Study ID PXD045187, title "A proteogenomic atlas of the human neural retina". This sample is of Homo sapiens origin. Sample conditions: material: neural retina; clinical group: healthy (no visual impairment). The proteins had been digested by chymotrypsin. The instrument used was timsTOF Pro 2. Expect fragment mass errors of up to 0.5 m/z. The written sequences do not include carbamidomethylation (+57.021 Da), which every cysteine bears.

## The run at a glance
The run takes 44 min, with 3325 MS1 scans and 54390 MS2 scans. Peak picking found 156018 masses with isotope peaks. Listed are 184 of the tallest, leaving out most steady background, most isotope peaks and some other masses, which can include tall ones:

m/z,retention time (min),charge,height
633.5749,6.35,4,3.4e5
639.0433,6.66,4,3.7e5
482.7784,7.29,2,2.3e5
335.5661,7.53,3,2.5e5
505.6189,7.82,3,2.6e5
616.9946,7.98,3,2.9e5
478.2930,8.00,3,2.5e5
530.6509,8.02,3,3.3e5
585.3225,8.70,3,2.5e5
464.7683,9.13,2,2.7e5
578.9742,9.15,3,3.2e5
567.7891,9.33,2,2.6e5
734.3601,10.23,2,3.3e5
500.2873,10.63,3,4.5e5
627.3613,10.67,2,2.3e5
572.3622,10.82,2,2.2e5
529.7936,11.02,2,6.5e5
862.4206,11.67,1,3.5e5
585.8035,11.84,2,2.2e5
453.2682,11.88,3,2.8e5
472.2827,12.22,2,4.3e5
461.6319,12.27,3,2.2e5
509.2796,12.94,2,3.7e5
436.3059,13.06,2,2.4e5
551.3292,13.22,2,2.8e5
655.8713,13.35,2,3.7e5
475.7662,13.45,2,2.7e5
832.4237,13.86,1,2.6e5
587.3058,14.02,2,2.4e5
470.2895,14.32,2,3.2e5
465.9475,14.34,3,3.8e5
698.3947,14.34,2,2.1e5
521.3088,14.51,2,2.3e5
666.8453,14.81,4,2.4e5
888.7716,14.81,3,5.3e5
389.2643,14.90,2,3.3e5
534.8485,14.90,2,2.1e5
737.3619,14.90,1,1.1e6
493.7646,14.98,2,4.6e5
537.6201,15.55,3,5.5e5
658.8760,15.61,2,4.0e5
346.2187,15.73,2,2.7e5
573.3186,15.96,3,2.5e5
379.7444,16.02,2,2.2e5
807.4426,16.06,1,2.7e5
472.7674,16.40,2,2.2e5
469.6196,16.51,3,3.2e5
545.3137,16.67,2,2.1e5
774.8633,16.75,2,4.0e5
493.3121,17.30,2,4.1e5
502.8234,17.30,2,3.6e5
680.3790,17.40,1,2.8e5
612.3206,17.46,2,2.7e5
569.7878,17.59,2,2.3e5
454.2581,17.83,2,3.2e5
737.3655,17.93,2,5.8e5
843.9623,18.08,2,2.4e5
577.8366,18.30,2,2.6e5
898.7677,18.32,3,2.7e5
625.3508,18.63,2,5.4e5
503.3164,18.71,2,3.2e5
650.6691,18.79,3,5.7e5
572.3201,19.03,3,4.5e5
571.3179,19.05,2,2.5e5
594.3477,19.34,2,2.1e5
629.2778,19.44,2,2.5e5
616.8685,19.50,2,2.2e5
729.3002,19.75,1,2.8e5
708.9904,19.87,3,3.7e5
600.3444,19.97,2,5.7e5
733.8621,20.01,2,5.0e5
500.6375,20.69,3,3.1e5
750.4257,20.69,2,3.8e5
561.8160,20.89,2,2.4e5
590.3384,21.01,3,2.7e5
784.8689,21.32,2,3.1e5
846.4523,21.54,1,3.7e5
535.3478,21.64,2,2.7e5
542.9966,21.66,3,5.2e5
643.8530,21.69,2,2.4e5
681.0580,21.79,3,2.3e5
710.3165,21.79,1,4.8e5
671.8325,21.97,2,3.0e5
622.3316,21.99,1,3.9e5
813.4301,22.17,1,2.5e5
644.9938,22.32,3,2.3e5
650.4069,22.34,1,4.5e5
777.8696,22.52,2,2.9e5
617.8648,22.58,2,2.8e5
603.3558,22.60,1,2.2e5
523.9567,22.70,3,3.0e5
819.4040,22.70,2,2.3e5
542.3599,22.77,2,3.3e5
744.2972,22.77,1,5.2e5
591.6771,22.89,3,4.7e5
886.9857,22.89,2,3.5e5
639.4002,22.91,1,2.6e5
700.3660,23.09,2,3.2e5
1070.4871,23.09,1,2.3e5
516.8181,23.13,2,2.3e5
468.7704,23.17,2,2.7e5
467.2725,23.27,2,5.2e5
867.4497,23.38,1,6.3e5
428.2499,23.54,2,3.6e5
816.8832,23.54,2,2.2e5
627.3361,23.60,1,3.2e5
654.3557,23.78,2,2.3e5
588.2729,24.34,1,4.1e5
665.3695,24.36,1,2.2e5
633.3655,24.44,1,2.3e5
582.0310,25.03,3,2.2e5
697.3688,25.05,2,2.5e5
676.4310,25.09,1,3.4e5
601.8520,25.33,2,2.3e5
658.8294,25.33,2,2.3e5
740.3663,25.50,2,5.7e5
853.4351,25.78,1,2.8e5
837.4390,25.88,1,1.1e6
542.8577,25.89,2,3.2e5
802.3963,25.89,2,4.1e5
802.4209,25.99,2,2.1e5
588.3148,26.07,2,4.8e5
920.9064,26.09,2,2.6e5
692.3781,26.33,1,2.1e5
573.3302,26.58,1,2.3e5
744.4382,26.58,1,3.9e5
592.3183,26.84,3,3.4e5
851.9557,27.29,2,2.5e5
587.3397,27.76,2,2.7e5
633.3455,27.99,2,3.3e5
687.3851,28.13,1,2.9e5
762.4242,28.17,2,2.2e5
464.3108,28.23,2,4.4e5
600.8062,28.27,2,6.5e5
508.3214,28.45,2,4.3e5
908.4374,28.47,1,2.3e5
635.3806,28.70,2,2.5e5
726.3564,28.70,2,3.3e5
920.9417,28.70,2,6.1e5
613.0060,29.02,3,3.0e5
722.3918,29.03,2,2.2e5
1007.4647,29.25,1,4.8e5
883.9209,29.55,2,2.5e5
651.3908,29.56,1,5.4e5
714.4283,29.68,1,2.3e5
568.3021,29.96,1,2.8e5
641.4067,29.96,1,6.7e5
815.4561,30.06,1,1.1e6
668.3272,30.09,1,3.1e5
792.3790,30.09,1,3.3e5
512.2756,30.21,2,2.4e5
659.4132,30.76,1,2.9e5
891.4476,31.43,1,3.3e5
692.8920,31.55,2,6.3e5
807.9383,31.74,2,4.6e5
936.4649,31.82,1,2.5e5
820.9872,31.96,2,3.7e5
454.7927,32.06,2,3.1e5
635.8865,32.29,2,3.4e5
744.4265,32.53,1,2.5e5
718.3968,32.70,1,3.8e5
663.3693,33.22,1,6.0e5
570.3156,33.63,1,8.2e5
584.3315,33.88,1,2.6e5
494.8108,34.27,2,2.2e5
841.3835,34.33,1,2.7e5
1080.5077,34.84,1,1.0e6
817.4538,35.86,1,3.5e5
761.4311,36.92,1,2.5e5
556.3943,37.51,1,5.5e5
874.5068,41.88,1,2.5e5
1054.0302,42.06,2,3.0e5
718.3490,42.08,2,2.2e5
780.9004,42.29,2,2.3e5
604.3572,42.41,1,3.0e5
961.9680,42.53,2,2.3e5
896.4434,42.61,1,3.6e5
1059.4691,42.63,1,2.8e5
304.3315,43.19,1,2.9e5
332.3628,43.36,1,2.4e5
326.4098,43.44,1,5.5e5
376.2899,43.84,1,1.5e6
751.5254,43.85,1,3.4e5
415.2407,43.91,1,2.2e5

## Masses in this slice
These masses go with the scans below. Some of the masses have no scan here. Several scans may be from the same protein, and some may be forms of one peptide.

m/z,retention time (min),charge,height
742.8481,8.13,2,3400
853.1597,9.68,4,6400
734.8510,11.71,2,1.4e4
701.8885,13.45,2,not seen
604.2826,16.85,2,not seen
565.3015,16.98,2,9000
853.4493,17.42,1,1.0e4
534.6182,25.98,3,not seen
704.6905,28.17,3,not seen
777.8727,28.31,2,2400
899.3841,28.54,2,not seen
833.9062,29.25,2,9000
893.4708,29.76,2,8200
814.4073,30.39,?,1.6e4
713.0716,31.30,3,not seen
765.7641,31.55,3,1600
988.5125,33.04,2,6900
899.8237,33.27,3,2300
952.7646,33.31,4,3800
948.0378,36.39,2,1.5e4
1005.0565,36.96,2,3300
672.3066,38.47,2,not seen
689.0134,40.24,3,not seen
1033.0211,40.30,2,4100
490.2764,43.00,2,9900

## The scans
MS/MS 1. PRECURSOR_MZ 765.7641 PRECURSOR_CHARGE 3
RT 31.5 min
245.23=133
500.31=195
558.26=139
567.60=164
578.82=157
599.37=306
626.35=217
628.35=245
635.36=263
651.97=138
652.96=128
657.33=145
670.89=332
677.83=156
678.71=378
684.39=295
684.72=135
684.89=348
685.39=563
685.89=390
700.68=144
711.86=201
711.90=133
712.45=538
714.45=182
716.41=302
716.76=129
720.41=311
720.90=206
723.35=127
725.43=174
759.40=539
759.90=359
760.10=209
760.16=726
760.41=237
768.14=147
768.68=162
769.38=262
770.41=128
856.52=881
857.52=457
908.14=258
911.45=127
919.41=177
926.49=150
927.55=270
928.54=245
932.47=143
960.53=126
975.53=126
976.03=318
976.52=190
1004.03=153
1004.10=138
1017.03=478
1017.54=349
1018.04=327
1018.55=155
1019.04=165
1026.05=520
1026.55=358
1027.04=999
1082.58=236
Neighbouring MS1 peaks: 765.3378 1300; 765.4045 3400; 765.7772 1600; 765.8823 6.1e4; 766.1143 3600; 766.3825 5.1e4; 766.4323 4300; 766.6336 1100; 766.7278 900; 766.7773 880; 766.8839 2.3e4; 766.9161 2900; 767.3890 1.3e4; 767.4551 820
Ion assignments: 245.23 [y2 +LL], 759.40 [y7], 856.52 [y8 +P], 927.55 [y9 +A], 1026.55 [y10 +V], 578.82 [y11^2 +E], 500.31 [b5], 599.37 [b6 +V], 712.45 [b7 +L], 635.36 [b12^2], 684.89 [b13^2 +V], 720.41 [b14^2 +A], 769.38 [b15^2 +P], 926.49 [b18^2 +AKD], 976.03 [b19^2 +V], 1026.05 [b20^2 +T], 1082.58 [b21^2 +L], 626.35 [b12-18^2], 1017.03 [b20-18^2], 857.52 [y8 isotope]
Call: SAKNVVLPTETEVAPAKDVTLL (99%)

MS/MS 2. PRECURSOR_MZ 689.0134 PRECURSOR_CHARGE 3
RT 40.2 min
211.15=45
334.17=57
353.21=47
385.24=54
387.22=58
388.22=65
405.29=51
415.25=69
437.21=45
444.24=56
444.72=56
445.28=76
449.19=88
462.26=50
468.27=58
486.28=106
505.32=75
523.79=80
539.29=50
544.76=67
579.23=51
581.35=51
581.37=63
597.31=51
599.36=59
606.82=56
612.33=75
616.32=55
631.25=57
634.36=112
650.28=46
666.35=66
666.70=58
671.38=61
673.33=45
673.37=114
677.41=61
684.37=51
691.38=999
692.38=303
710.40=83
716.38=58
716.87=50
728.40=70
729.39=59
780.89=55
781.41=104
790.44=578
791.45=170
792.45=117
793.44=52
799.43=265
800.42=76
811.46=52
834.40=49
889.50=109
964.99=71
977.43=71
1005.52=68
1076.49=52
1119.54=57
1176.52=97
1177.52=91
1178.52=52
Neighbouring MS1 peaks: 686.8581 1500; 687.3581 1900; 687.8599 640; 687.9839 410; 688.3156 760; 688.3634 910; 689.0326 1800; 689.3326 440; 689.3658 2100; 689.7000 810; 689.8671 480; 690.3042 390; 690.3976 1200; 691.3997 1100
Ion assignments: 505.32 [y5], 634.36 [y6 +E], 691.38 [y7 +G], 790.44 [y8 +V], 889.50 [y9 +V], 445.28 [y9^2], 1119.54 [y11 +DD], 599.36 [b6], 728.40 [b7 +E], 799.43 [b8 +A], 1176.52 [b11 +FDD], 716.38 [b14^2 +VVG], 780.89 [b15^2 +E], 387.22 [y4-17], 616.32 [y6-18], 673.37 [y7-18], 581.37 [b6-18], 710.40 [b7-18], 692.38 [y7 isotope], 791.45 [y8 isotope], 800.42 [b8 isotope], 1177.52 [b11 isotope]
Call: IATLEAEAFDDVVGETVGKT (90%)

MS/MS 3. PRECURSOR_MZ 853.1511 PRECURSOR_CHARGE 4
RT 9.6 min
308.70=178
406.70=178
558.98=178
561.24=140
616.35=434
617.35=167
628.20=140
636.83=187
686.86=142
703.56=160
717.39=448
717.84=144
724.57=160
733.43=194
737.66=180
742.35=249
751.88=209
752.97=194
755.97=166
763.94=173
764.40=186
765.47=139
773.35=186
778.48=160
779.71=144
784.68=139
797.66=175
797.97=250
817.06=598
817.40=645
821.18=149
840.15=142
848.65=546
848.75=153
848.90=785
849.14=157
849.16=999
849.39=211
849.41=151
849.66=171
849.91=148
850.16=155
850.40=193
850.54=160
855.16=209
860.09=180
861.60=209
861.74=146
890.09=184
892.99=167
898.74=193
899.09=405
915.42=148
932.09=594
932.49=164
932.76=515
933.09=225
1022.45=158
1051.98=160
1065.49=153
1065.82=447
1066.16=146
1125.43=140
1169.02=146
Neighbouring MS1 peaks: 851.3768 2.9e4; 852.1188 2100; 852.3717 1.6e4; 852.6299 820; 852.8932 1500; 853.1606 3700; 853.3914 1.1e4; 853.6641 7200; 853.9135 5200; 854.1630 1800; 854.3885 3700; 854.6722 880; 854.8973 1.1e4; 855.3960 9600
Ion assignments: 616.35 [y6], 308.70 [y6^2], 717.39 [y7 +T], 932.76 [y17^2], 817.40 [b22^3], 848.90 [p-18^4], 617.35 [y6 isotope]
Call: DVDEKTGNSESKKKPCSETSQIEDTPSSKPT (90%)

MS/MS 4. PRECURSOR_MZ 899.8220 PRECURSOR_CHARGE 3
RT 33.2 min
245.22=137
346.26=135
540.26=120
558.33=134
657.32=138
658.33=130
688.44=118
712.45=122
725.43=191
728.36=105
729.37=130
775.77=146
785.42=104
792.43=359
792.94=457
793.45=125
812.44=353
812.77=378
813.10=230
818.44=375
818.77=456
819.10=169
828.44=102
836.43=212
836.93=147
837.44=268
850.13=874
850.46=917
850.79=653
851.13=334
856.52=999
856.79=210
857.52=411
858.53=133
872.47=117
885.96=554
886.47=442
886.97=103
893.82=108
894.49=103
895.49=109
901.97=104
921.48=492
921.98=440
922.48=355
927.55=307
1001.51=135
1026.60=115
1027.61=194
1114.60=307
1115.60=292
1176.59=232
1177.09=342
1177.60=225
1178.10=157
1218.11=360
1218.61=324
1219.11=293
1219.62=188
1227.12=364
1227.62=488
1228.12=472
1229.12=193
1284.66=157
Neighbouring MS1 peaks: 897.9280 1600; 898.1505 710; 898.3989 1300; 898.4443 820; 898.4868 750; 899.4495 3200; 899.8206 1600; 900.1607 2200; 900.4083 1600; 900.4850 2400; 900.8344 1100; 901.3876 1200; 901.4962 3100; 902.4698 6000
Relative to scan 1, this peptide measures about 402.17 Da heavier. The peaks in common include that scan's y2, y8, y9 and y10. Shifted by that mass, divided by the ion's charge: scan 1's b6 to 1001.51 (b10 here), b7 to 1114.60 (b11 here), b12^2 to 836.43 (b16^2 here), b13^2 to 885.96 (b17^2 here), b14^2 to 921.48 (b18^2 here).
Ion assignments: 245.22 [y2 +LL], 346.26 [y3 +T], 688.44 [y6 +KDV], 856.52 [y8 +PA], 927.55 [y9 +A], 1026.60 [y10 +V], 792.43 [y15^2], 1001.51 [b10], 1114.60 [b11 +L], 657.32 [b13^2 +PT], 836.43 [b16^2 +ETE], 885.96 [b17^2 +V], 921.48 [b18^2 +A], 1177.09 [b23^2], 1227.62 [b24^2 +T], 818.77 [b24^3], 785.42 [b8-18], 712.45 [b14-18^2], 893.82 [p-18^3]
Call: TDVSSAKNVVLPTETEVAPAKDVTLL (90%)

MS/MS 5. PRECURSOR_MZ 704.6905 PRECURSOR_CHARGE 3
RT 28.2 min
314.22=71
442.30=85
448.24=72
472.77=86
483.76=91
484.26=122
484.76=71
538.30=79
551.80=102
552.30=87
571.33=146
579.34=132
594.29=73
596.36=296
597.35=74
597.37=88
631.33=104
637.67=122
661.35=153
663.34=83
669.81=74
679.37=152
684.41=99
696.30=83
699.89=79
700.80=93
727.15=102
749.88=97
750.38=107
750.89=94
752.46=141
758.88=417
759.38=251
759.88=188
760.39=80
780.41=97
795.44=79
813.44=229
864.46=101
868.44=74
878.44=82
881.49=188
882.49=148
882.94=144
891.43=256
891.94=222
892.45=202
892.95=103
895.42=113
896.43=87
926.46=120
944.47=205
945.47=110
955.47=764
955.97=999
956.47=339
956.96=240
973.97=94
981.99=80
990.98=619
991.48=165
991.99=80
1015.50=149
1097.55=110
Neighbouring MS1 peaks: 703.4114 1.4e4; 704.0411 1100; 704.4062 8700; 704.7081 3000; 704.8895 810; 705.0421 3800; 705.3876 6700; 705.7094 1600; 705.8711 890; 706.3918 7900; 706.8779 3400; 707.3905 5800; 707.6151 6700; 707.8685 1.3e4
Ion assignments: 596.36 [y6], 752.46 [y7 +R], 881.49 [y8 +E], 1097.55 [y10 +SE], 442.30 [b4], 571.33 [b5 +E], 684.41 [b6 +I], 813.44 [b7 +E], 944.47 [b8 +M], 472.77 [b8^2], 1015.50 [b9 +A], 551.80 [b10^2 +S], 758.88 [b13^2 +EER], 955.97 [b17^2], 990.98 [b18^2 +A], 579.34 [y6-17], 864.46 [y8-17], 795.44 [b7-18], 749.88 [b13-18^2], 981.99 [b18-18^2], 926.46 [b8-18 or y17-18^2], 597.35 [y6 isotope], 945.47 [b8 isotope]
Call: ELAKEIEMASEERPPAQAL (99%)

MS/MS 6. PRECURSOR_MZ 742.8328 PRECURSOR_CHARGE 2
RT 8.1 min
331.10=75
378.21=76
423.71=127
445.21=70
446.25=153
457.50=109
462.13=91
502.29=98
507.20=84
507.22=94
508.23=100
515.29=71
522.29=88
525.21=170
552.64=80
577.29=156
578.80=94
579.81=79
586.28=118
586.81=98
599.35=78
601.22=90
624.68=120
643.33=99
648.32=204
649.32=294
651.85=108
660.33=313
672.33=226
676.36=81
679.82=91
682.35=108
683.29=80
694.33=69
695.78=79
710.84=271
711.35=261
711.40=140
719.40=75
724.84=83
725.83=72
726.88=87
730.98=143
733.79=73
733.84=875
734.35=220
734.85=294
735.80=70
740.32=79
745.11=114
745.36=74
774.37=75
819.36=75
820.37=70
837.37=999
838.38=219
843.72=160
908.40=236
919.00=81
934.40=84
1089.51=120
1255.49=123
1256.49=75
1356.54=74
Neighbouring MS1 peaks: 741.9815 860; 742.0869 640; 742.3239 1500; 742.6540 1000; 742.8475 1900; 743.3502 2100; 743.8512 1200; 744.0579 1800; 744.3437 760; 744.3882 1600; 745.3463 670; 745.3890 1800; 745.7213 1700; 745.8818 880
Ion assignments: 525.21 [y4], 740.32 [y6 +SK], 837.37 [y7 +P], 908.40 [y8 +A], 1255.49 [y11 +TDM], 1356.54 [y12 +T], 331.10 [b3 +KTT], 446.25 [b4 +D], 577.29 [b5 +M], 648.32 [b6 +A], 745.36 [b7 +P], 1089.51 [b10 +SKE], 660.33 [b12^2 +TE], 378.21 [y3-18], 507.22 [y4-18], 819.36 [y7-18], 733.84 [p-18^2], 838.38 [y7 isotope], 1256.49 [y11 isotope]
Call: KTTDMAPSKETEM[Oxidation] (99%)

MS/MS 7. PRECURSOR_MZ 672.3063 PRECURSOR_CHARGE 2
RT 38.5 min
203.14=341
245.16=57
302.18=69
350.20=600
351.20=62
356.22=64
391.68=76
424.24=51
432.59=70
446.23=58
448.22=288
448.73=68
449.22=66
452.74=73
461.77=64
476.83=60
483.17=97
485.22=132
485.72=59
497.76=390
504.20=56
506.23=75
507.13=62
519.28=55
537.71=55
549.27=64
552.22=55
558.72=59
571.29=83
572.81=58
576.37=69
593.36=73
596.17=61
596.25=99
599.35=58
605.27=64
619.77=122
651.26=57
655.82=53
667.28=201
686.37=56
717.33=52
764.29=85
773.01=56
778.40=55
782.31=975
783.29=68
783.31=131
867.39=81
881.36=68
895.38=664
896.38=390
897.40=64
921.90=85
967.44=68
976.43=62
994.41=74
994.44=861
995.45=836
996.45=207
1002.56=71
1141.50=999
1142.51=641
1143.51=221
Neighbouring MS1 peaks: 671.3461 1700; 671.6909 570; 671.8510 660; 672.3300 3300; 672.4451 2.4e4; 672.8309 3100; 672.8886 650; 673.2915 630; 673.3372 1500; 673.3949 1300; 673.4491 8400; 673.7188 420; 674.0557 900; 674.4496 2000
Ion assignments: 203.14 [y2 +PS], 350.20 [y3 +F], 449.22 [y4 +V], 483.17 [b4], 596.25 [b5 +L], 667.28 [b6 +A], 782.31 [b7 +D], 895.38 [b8 +L], 448.22 [b8^2], 994.44 [b9 +V], 497.76 [b9^2], 1141.50 [b10 +F], 571.29 [b10^2], 619.77 [b11^2 +P], 764.29 [b7-18], 867.39 [a8], 351.20 [y3 isotope], 783.29 [b7 isotope], 896.38 [b8 isotope], 1142.51 [b10 isotope]
Call: HDDDLADLVFPS (99%)

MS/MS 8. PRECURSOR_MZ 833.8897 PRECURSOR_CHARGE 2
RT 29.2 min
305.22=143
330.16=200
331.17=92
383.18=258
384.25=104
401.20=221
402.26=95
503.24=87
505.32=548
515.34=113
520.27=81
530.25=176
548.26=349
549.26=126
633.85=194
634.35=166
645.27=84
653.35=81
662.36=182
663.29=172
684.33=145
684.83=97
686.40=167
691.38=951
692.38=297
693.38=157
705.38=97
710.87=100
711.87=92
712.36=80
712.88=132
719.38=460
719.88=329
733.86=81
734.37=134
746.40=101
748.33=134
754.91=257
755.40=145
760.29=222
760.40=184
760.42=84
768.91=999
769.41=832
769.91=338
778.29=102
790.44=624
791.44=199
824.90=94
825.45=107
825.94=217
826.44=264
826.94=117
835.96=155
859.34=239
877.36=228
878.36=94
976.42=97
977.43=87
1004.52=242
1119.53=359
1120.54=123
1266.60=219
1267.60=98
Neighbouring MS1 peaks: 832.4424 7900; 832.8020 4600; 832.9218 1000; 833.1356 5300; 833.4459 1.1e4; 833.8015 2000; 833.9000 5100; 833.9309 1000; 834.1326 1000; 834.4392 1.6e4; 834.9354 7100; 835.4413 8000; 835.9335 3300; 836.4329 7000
Compared with scan 2, this peptide measures about 398.25 Da lighter. The peaks in common include scan 2's y5, y6, y7, y8 and y11. Shifted by that mass: scan 2's b7 to 330.16 (b3 here), b8 to 401.20 (b4 here), b11 to 778.29 (b7 here).
Ion assignments: 305.22 [y3 +GKT], 505.32 [y5 +TV], 634.35 [y6 +E], 691.38 [y7 +G], 790.44 [y8 +V], 1004.52 [y10 +DV], 1119.53 [y11 +D], 1266.60 [y12 +F], 633.85 [y12^2], 733.86 [y14^2 +EA], 769.41 [y15^2 +A], 330.16 [b3 +EAE], 401.20 [b4 +A], 548.26 [b5 +F], 663.29 [b6 +D], 778.29 [b7 +D], 877.36 [b8 +V], 976.42 [b9 +V], 383.18 [b4-18], 530.25 [b5-18], 645.27 [b6-18], 760.29 [b7-18], 859.34 [b8-18], 520.27 [a5], 824.90 [p-18^2], 549.26 [b5 isotope], 692.38 [y7 isotope], 791.44 [y8 isotope], 878.36 [b8 isotope], 1120.54 [y11 isotope], 1267.60 [y12 isotope]
Call: EAEAFDDVVGETVGKT (99%)

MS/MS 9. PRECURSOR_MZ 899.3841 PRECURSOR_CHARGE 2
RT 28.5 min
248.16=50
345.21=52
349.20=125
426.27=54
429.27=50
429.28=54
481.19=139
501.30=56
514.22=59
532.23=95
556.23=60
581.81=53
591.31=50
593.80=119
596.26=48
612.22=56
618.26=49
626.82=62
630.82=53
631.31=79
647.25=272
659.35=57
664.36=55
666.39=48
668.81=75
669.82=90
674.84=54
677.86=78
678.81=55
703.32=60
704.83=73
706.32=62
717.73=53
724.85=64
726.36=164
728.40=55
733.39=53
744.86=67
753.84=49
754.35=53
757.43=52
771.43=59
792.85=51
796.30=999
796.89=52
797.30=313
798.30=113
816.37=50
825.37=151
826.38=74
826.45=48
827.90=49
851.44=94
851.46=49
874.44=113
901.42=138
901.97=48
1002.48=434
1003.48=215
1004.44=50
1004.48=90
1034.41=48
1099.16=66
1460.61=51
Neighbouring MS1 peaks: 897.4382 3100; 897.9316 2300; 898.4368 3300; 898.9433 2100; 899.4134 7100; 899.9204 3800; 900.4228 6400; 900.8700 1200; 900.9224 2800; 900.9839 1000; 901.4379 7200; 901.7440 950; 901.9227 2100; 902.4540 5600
Ion assignments: 481.19 [y4], 612.22 [y5 +M], 796.30 [y7 +PS], 429.28 [b4], 874.44 [b8], 1002.48 [b9 +Q], 593.80 [b11^2 +PS], 726.36 [b7-17], 1003.48 [b9 isotope]
Call: DVTLAKDMQPSMESDM (90%)

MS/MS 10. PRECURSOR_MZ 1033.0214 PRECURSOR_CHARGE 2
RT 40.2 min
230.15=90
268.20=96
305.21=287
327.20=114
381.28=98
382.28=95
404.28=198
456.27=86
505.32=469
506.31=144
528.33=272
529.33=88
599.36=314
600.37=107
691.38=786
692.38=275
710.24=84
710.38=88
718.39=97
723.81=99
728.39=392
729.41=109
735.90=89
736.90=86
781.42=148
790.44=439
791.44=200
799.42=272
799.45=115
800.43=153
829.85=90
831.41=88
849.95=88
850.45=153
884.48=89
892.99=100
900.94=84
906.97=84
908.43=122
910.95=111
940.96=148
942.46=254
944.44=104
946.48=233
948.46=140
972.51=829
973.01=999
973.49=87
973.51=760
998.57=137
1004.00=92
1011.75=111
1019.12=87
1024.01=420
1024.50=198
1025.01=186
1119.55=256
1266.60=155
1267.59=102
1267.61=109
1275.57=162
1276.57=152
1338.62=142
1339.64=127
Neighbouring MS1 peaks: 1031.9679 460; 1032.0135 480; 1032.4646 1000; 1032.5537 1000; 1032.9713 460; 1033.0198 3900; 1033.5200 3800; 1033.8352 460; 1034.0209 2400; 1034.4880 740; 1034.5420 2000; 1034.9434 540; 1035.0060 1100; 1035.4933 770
Same neutral mass as scan 2, in a different charge state and at about the same time. Recurring here: that scan's b6, b7, b8, y5, y7, y8 and y11.
Ion assignments: 305.21 [y3 +GKT], 404.28 [y4 +V], 505.32 [y5 +T], 691.38 [y7 +GE], 790.44 [y8 +V], 1119.55 [y11 +DDV], 1266.60 [y12 +F], 940.96 [y18^2], 528.33 [b5], 599.36 [b6 +A], 728.39 [b7 +E], 799.42 [b8 +A], 946.48 [b9 +F], 1275.57 [b12 +DDV], 230.15 [y2-18], 268.20 [b3-18], 381.28 [b4-18], 710.38 [b7-18], 781.42 [b8-18], 1024.01 [p-18^2], 506.31 [y5 isotope], 529.33 [b5 isotope], 600.37 [b6 isotope], 692.38 [y7 isotope], 729.41 [b7 isotope], 791.44 [y8 isotope], 1267.59 [y12 isotope], 1276.57 [b12 isotope]
Call: IATLEAEAFDDVVGETVGKT (99%)

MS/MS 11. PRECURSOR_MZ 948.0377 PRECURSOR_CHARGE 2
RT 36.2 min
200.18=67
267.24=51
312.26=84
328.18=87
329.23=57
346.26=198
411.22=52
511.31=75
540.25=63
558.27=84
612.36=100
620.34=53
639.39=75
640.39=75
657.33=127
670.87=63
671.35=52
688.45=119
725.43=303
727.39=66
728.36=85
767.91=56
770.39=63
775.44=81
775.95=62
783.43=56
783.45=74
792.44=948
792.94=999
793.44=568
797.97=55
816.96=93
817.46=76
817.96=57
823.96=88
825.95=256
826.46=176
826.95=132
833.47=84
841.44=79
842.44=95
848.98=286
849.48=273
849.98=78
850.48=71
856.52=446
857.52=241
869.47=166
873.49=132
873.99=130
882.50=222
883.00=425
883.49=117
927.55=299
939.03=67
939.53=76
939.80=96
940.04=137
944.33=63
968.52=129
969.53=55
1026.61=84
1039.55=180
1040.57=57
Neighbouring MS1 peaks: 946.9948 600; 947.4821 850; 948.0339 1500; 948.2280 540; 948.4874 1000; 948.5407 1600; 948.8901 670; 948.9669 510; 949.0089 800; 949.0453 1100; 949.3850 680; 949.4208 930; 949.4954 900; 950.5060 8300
Against scan 1, this peptide measures about 400.21 Da lighter. Recurring here: that scan's y8, y9 and y10. Shifted by that mass, divided by the ion's charge: that scan's b7 to 312.26 (b3 here), b19^2 to 775.44 (b15^2 here), b20^2 to 825.95 (b16^2 here), b21^2 to 882.50 (b17^2 here).
Ion assignments: 346.26 [y3 +TLL], 688.45 [y6 +KDV], 856.52 [y8 +PA], 927.55 [y9 +A], 1026.61 [y10 +V], 792.44 [y15^2], 848.98 [y16^2 +L], 312.26 [b3 +VVL], 639.39 [b6 +PTE], 869.47 [b8 +TE], 968.52 [b9 +V], 1039.55 [b10 +A], 775.44 [b15^2], 825.95 [b16^2 +T], 882.50 [b17^2 +L], 328.18 [y3-18], 671.35 [y6-17], 783.45 [y15-18^2], 841.44 [a8], 939.03 [p-18^2], 857.52 [y8 isotope], 969.53 [b9 isotope], 1040.57 [b10 isotope]
Call: VVLPTETEVAPAKDVTLL (99%)

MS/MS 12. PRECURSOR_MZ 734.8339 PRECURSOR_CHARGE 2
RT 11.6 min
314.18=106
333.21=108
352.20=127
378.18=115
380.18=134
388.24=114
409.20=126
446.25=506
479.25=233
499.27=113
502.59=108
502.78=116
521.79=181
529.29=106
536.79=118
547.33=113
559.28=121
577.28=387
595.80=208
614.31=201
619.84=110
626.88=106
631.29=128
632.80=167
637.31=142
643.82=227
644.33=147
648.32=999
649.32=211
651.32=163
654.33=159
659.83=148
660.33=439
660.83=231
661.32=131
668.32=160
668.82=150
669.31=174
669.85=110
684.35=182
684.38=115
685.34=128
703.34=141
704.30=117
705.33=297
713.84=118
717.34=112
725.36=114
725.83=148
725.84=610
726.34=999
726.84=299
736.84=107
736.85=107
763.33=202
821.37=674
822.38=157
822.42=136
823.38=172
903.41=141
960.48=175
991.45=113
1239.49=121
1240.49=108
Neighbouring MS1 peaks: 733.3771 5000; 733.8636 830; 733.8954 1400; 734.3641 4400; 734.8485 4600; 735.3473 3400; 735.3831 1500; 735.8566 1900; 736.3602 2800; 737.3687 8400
Against scan 6, this peptide measures about 16.00 Da lighter. The peaks in common include scan 6's b4, b5, b6 and b12^2. Moved by the same mass: scan 6's y7 to 821.37, y11 to 1239.49.
Ion assignments: 380.18 [y3 +TEM], 637.31 [y5 +KE], 821.37 [y7 +PS], 1239.49 [y11], 446.25 [b4], 577.28 [b5 +M], 648.32 [b6 +A], 960.48 [b9 +PSK], 660.33 [b12^2 +ETE], 314.18 [b3-17], 559.28 [b5-18], 631.29 [b6-17], 725.84 [p-18^2], 649.32 [b6 isotope], 822.38 [y7 isotope], 1240.49 [y11 isotope]
Call: KTTDMAPSKETEM (99%)

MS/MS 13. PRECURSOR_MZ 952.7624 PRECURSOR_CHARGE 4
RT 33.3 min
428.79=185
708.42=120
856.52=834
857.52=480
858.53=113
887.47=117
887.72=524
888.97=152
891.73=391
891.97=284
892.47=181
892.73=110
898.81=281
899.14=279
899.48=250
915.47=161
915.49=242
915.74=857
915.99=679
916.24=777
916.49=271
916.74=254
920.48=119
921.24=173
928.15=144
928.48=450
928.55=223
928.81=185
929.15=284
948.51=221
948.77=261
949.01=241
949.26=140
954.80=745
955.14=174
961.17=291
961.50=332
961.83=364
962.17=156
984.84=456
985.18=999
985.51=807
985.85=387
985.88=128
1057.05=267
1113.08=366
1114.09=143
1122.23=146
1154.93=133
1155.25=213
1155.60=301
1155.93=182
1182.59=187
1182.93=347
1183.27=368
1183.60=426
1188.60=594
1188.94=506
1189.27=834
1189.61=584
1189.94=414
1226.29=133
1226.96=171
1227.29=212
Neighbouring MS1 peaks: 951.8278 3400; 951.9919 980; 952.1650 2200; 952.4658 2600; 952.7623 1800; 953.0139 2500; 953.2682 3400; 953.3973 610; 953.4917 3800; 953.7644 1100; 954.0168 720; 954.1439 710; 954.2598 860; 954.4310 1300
Ion assignments: 856.52 [y8], 428.79 [y8^2], 1155.60 [y11 +EVA], 898.81 [y17^2], 1057.05 [b19^2], 1113.08 [b20^2 +L], 928.48 [b25^3], 961.50 [b26^3 +V], 985.18 [b27^3 +A], 1188.94 [b33^3], 857.52 [y8 isotope]
Call: VKDVRWPTETDVSSAKNVVLPTETEVAPAKDVTLL (90%)

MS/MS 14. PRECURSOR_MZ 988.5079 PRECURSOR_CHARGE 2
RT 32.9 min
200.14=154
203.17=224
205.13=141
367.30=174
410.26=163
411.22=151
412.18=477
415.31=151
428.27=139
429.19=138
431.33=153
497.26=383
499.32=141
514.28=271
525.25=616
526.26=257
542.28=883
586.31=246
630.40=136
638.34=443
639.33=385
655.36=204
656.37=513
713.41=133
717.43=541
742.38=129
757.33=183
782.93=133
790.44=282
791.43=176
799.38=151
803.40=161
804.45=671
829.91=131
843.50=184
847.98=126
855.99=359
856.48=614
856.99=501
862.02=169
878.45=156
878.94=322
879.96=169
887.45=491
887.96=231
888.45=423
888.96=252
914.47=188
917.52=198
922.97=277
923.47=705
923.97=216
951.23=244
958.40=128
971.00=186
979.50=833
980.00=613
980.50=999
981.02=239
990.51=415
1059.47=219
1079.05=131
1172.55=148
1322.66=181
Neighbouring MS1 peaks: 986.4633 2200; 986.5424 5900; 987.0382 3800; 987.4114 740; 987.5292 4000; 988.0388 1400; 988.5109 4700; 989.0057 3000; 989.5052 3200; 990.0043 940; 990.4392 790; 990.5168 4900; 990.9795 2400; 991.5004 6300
Ion assignments: 203.17 [y2 +AL], 630.40 [y6], 717.43 [y7 +S], 804.45 [y8 +S], 917.52 [y9 +I], 888.96 [y17^2], 200.14 [b2 +QA], 542.28 [b5 +NDI], 655.36 [b6 +I], 742.38 [b7 +S], 1059.47 [b10 +STE], 1172.55 [b11 +I], 887.45 [b17^2], 525.25 [b5-17], 638.34 [b6-17], 514.28 [a5], 412.18 [b4-17 or y4-18], 979.50 [p-18^2], 526.26 [b5-17 isotope]
Call: QANDIISSTEISSAEKVAL (99%)

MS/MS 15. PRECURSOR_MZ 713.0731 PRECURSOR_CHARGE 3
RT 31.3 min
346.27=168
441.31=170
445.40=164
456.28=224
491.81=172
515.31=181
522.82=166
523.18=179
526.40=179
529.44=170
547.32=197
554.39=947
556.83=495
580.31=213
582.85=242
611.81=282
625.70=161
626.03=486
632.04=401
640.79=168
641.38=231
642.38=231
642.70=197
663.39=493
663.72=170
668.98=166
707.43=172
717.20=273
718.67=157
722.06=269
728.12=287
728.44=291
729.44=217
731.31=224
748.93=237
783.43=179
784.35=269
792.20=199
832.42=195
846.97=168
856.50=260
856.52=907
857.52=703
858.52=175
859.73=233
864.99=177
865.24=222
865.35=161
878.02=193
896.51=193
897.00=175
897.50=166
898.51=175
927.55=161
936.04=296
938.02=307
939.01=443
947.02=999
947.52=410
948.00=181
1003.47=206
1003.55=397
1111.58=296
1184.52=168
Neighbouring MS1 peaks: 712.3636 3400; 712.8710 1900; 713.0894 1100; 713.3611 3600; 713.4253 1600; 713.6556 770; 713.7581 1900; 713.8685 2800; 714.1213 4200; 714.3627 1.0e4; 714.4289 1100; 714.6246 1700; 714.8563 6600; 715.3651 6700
Compared with scan 1, the neutral mass is about 158.07 Da lighter. Shared peaks include that scan's y8 and y9. Moved by the same mass, divided by the ion's charge: that scan's b6 to 441.31 (b4 here), b7 to 554.39 (b5 here), b14^2 to 641.38 (b12^2 here), b18^2 to 846.97 (b16^2 here), b19^2 to 896.51 (b17^2 here).
Ion assignments: 346.27 [y3 +TLL], 445.40 [y4 +V], 856.52 [y8], 927.55 [y9 +A], 898.51 [y17^2], 441.31 [b4], 554.39 [b5 +L], 491.81 [b9^2], 1111.58 [b10 +E], 641.38 [b12^2 +VA], 846.97 [b16^2], 896.51 [b17^2 +V], 947.02 [b18^2 +T], 632.04 [b18^3], 1003.55 [b19^2 +L], 938.02 [b18-18^2]
Call: KNVVLPTETEVAPAKDVTLL (99%)

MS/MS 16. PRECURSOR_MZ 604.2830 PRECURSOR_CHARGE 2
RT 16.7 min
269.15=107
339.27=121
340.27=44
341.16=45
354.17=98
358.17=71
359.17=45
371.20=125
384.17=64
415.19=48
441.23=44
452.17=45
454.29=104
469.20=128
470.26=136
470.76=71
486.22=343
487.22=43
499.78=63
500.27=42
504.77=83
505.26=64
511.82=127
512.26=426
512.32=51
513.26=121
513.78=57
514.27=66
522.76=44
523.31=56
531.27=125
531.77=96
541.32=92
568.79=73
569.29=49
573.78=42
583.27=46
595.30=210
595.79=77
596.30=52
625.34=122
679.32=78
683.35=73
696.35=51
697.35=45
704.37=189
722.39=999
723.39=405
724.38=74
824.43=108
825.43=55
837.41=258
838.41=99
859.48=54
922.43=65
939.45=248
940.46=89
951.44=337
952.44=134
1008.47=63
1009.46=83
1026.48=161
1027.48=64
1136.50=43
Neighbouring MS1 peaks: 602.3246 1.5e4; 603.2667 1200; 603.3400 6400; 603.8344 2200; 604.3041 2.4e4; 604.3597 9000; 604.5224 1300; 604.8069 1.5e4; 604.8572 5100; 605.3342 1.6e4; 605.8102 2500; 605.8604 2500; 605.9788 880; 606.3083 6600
Ion assignments: 269.15 [y2 +SY], 384.17 [y3 +D], 512.26 [y4 +K], 625.34 [y5 +L], 722.39 [y6 +P], 837.41 [y7 +D], 951.44 [y8 +N], 1136.50 [y10 +GQ], 568.79 [y10^2], 371.20 [b4], 486.22 [b5 +D], 583.27 [b6 +P], 696.35 [b7 +L], 824.43 [b8 +K], 939.45 [b9 +D], 470.26 [b9^2], 1026.48 [b10 +S], 704.37 [y6-18], 531.27 [y9-18^2], 354.17 [b4-17], 469.20 [b5-17], 679.32 [b7-17], 922.43 [b9-17], 1008.47 [b10-18], 1009.46 [b10-17], 595.30 [p-18^2], 487.22 [b5 isotope], 723.39 [y6 isotope], 825.43 [b8 isotope], 838.41 [y7 isotope], 940.46 [b9 isotope], 952.44 [y8 isotope], 1027.48 [b10 isotope]
Call: AGQNDPLKDSY (99%)

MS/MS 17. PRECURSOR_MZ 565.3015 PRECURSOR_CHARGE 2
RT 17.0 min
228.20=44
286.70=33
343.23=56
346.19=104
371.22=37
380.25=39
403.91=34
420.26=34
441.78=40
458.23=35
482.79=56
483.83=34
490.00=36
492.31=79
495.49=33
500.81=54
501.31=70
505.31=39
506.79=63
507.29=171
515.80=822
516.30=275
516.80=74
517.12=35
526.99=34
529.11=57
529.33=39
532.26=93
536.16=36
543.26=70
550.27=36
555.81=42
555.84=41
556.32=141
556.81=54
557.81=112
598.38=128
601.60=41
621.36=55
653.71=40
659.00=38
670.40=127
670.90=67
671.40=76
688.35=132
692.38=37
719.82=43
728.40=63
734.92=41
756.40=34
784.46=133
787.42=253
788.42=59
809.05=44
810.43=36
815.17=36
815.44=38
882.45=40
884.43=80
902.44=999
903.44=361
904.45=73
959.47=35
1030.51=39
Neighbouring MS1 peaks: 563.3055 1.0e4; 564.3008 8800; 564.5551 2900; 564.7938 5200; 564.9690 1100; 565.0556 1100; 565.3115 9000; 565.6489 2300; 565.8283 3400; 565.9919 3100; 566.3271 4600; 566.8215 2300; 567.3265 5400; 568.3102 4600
Ion assignments: 346.19 [y3 +PTE], 532.26 [y4 +W], 688.35 [y5 +R], 787.42 [y6 +V], 902.44 [y7 +D], 1030.51 [y8 +K], 515.80 [y8^2], 228.20 [b2 +VK], 343.23 [b3 +D], 598.38 [b5 +VR], 784.46 [b6 +W], 670.40 [y5-18], 884.43 [y7-18], 556.32 [p-18^2], 788.42 [y6 isotope], 903.44 [y7 isotope]
Call: VKDVRWPTE (99%)

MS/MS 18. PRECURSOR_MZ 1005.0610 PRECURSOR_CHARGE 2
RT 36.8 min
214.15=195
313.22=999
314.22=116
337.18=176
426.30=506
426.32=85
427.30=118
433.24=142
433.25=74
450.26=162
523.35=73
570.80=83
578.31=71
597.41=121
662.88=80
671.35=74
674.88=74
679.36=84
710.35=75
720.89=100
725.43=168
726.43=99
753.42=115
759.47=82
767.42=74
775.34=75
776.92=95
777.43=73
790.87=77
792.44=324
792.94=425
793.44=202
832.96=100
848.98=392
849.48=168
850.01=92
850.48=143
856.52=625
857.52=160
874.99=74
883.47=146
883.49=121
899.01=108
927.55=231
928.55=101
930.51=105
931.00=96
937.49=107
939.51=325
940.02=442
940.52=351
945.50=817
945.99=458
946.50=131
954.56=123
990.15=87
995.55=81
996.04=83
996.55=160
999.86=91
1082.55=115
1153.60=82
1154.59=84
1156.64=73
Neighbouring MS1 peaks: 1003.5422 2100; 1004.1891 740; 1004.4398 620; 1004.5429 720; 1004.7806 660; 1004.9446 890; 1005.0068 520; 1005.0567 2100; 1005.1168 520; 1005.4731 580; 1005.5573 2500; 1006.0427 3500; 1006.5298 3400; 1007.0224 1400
Against scan 11, this peptide measures about 114.05 Da heavier. Recurring here: that scan's y8, y9, y15^2 and y16^2. Moved by the same mass, divided by the ion's charge: that scan's b3 to 426.30 (b4 here), b6 to 753.42 (b7 here), b9 to 1082.55 (b10 here), b10 to 1153.60 (b11 here), b17^2 to 939.51 (b18^2 here).
Ion assignments: 759.47 [y7], 856.52 [y8 +P], 927.55 [y9 +A], 578.31 [y11^2 +EV], 792.44 [y15^2], 848.98 [y16^2 +L], 214.15 [b2 +NV], 313.22 [b3 +V], 426.30 [b4 +L], 523.35 [b5 +P], 753.42 [b7 +TE], 1082.55 [b10 +TEV], 1153.60 [b11 +A], 939.51 [b18^2], 671.35 [y6-17], 725.43 [a7], 996.04 [p-18^2], 857.52 [y8 isotope], 928.55 [y9 isotope]
Call: NVVLPTETEVAPAKDVTLL (99%)

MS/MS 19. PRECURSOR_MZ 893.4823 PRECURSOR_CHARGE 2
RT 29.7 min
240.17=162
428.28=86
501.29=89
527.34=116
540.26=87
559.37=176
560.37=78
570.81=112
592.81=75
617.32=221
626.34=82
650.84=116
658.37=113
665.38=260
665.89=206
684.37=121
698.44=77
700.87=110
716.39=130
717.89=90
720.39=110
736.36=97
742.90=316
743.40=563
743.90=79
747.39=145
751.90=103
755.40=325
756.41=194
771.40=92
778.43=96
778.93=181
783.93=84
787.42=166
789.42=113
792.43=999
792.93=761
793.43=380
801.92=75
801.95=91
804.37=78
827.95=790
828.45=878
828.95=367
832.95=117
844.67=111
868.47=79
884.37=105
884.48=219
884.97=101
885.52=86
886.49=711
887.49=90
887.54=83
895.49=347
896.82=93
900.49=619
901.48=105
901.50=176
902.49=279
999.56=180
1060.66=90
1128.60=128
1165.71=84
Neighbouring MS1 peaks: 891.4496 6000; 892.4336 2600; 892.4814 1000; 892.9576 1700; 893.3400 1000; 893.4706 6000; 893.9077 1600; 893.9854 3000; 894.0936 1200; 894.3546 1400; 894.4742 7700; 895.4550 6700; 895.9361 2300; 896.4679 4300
Ion assignments: 559.37 [y5], 789.42 [y7 +TE], 886.49 [y8 +P], 999.56 [y9 +L], 1128.60 [y10 +E], 751.90 [y13^2 +KDM], 801.92 [y14^2 +V], 527.34 [b5], 658.37 [b6 +M], 787.42 [b7 +E], 900.49 [b8 +L], 827.95 [b15^2], 771.40 [y7-18], 868.47 [y8-18], 742.90 [b13^2 or y13-18^2], 792.43 [b14^2 or y14-18^2], 884.48 [p-18^2], 560.37 [y5 isotope], 887.49 [y8 isotope], 901.48 [b8 isotope]
Call: ALVKDMELPTEKEVAL (99%)

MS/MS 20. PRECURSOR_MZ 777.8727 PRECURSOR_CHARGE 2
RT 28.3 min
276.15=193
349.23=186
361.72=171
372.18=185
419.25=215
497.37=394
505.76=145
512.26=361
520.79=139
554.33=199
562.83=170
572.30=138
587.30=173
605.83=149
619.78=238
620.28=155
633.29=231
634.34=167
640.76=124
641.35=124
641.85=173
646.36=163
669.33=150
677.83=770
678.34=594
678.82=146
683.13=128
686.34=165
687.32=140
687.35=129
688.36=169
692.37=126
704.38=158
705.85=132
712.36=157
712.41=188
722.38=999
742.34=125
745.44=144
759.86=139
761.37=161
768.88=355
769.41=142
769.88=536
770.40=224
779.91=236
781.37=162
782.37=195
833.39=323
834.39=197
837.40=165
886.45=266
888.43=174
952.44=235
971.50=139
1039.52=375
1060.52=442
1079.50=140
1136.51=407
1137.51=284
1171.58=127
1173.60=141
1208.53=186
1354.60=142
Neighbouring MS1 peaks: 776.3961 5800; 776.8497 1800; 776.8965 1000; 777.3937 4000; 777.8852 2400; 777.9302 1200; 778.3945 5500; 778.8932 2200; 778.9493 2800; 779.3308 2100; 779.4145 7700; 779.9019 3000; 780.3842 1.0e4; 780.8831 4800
Compared with scan 16, the neutral mass is about 347.18 Da heavier. Shared peaks include that scan's y4, y6, y7 and y10. Moved by the same mass: that scan's b5 to 833.39 (b8 here), b8 to 1171.58 (b11 here).
Ion assignments: 512.26 [y4], 722.38 [y6 +PL], 837.40 [y7 +D], 1079.50 [y9 +QN], 1136.51 [y10 +G], 1354.60 [y12 +FA], 677.83 [y12^2], 419.25 [b4], 833.39 [b8], 1171.58 [b11 +PLK], 704.38 [y6-18], 587.30 [b6-17], 768.88 [p-18^2], 834.39 [b8 isotope], 1137.51 [y10 isotope]
Call: SIFAGQNDPLKDSY (99%)

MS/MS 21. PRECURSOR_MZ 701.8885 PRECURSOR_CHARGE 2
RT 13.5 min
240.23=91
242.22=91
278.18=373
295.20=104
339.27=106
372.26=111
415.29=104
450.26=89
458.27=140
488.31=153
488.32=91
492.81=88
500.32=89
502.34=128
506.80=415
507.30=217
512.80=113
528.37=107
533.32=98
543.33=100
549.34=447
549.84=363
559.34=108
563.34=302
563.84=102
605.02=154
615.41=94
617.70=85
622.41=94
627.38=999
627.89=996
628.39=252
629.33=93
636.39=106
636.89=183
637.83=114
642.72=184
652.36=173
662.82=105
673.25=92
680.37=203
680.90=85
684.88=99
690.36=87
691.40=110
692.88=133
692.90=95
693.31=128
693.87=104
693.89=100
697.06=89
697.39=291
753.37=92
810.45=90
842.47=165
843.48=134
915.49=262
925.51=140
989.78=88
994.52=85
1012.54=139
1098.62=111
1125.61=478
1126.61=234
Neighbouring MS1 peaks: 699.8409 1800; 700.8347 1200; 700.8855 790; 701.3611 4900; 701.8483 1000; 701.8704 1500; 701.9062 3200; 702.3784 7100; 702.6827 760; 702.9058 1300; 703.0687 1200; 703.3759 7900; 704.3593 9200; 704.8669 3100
Ion assignments: 278.18 [y2 +KM], 488.31 [y4 +PI], 242.22 [b2 +LK], 915.49 [b8], 1012.54 [b9 +P], 506.80 [b9^2], 1125.61 [b10 +I], 563.34 [b10^2], 627.38 [b11^2 +K], 810.45 [b7-18], 994.52 [b9-18], 692.88 [p-18^2], 1126.61 [b10 isotope]
Call: LKETERASPIKM (60%)

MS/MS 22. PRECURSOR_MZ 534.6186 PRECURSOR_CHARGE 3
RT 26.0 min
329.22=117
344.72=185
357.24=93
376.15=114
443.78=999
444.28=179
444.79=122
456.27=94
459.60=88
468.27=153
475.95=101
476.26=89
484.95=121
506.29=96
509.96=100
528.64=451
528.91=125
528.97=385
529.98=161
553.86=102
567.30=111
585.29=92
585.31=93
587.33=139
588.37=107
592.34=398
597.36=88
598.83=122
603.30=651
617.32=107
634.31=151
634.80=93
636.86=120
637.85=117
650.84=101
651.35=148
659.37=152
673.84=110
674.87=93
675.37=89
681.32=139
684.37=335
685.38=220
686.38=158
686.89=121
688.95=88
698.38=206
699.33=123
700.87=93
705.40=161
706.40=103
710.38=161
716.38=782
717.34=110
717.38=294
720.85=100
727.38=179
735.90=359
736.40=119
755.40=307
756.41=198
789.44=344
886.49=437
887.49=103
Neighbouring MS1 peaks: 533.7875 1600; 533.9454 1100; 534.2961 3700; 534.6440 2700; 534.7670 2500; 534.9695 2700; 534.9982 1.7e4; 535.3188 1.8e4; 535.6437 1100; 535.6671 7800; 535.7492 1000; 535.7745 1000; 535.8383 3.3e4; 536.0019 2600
Relative to scan 19, the neutral mass is about 184.12 Da lighter. The peaks in common include that scan's y7 and y8. Shifted by that mass, divided by the ion's charge: that scan's b7 to 603.30 (b5 here), b8 to 716.38 (b6 here), b15^2 to 735.90 (b13^2 here).
Ion assignments: 789.44 [y7], 886.49 [y8 +P], 443.78 [y8^2], 603.30 [b5], 716.38 [b6 +L], 650.84 [b11^2], 735.90 [b13^2 +VA], 456.27 [b4-18], 585.31 [b5-18], 698.38 [b6-18], 528.64 [p-18^3], 699.33 [b6-18 isotope], 717.34 [b6 isotope], 887.49 [y8 isotope]
Call: VKDMELPTEKEVAL (90%)

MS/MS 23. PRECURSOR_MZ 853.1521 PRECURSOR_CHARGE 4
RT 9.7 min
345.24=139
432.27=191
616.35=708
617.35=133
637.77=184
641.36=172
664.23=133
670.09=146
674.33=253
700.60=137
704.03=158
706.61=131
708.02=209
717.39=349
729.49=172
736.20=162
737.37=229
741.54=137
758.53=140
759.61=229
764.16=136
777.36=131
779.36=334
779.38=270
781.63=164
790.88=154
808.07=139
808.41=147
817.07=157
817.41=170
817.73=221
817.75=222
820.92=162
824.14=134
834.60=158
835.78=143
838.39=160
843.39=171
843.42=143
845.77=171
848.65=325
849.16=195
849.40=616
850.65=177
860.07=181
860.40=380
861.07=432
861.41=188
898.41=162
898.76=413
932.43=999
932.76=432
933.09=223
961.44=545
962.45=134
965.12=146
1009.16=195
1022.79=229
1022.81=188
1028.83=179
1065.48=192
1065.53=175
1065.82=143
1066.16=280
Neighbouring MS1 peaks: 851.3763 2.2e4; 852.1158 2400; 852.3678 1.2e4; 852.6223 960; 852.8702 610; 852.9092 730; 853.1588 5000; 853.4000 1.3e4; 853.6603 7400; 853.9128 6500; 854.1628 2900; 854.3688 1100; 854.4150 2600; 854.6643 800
The same precursor as scan 3 and at about the same time. Shared peaks include that scan's y6, y7 and y17^2.
Ion assignments: 345.24 [y3 +KPT], 432.27 [y4 +S], 616.35 [y6 +PS], 717.39 [y7 +T], 961.44 [y9 +ED], 932.76 [y17^2], 860.40 [b23^3], 898.76 [b24^3 +D], 779.36 [y21^3 or b21^3], 848.65 [p-18^4], 617.35 [y6 isotope], 962.45 [y9 isotope]
Call: DVDEKTGNSESKKKPCSETSQIEDTPSSKPT (99%)

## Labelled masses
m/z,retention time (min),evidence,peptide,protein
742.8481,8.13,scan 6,KTTDMAPSKETEM[Oxidation],MAP4
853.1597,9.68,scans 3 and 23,DVDEKTGNSESKKKPCSETSQIEDTPSSKPT,MAP4
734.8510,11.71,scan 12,KTTDMAPSKETEM,MAP4
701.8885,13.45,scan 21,LKETERASPIKM (uncertain),"MAP4, if the peptide is right"
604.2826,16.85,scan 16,AGQNDPLKDSY,MAP4
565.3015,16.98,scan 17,VKDVRWPTE,MAP4
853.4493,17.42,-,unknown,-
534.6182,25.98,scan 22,VKDMELPTEKEVAL,MAP4
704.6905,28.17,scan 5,ELAKEIEMASEERPPAQAL,MAP4
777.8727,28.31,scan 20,SIFAGQNDPLKDSY,MAP4
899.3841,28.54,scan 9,DVTLAKDMQPSMESDM,MAP4
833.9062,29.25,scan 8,EAEAFDDVVGETVGKT,MAP4
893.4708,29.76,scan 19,ALVKDMELPTEKEVAL,MAP4
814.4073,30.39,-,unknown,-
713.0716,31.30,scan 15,KNVVLPTETEVAPAKDVTLL,MAP4
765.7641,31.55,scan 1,SAKNVVLPTETEVAPAKDVTLL,MAP4
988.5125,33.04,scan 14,QANDIISSTEISSAEKVAL,MAP4
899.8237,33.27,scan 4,TDVSSAKNVVLPTETEVAPAKDVTLL,MAP4
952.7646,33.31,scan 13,VKDVRWPTETDVSSAKNVVLPTETEVAPAKDVTLL,MAP4
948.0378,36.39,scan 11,VVLPTETEVAPAKDVTLL,MAP4
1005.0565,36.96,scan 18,NVVLPTETEVAPAKDVTLL,MAP4
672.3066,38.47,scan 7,HDDDLADLVFPS,MAP4
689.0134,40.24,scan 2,IATLEAEAFDDVVGETVGKT,MAP4
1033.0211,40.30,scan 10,IATLEAEAFDDVVGETVGKT,MAP4
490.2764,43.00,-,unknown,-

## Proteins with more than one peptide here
- Scans 1, 2, 3, 4, 5, 6, 7, 8, 9, 10, 11, 12, 13, 14, 15, 16, 17, 18, 19, 20, 22 and 23: 19 peptides of Microtubule-associated protein 4 (MAP4, P27816). These scans cover residues 26-45, 52-82, 145-156, 163-176, 221-239, 246-258, 285-351 and 420-438 of its 1152 residues. Scan 21 may belong here too.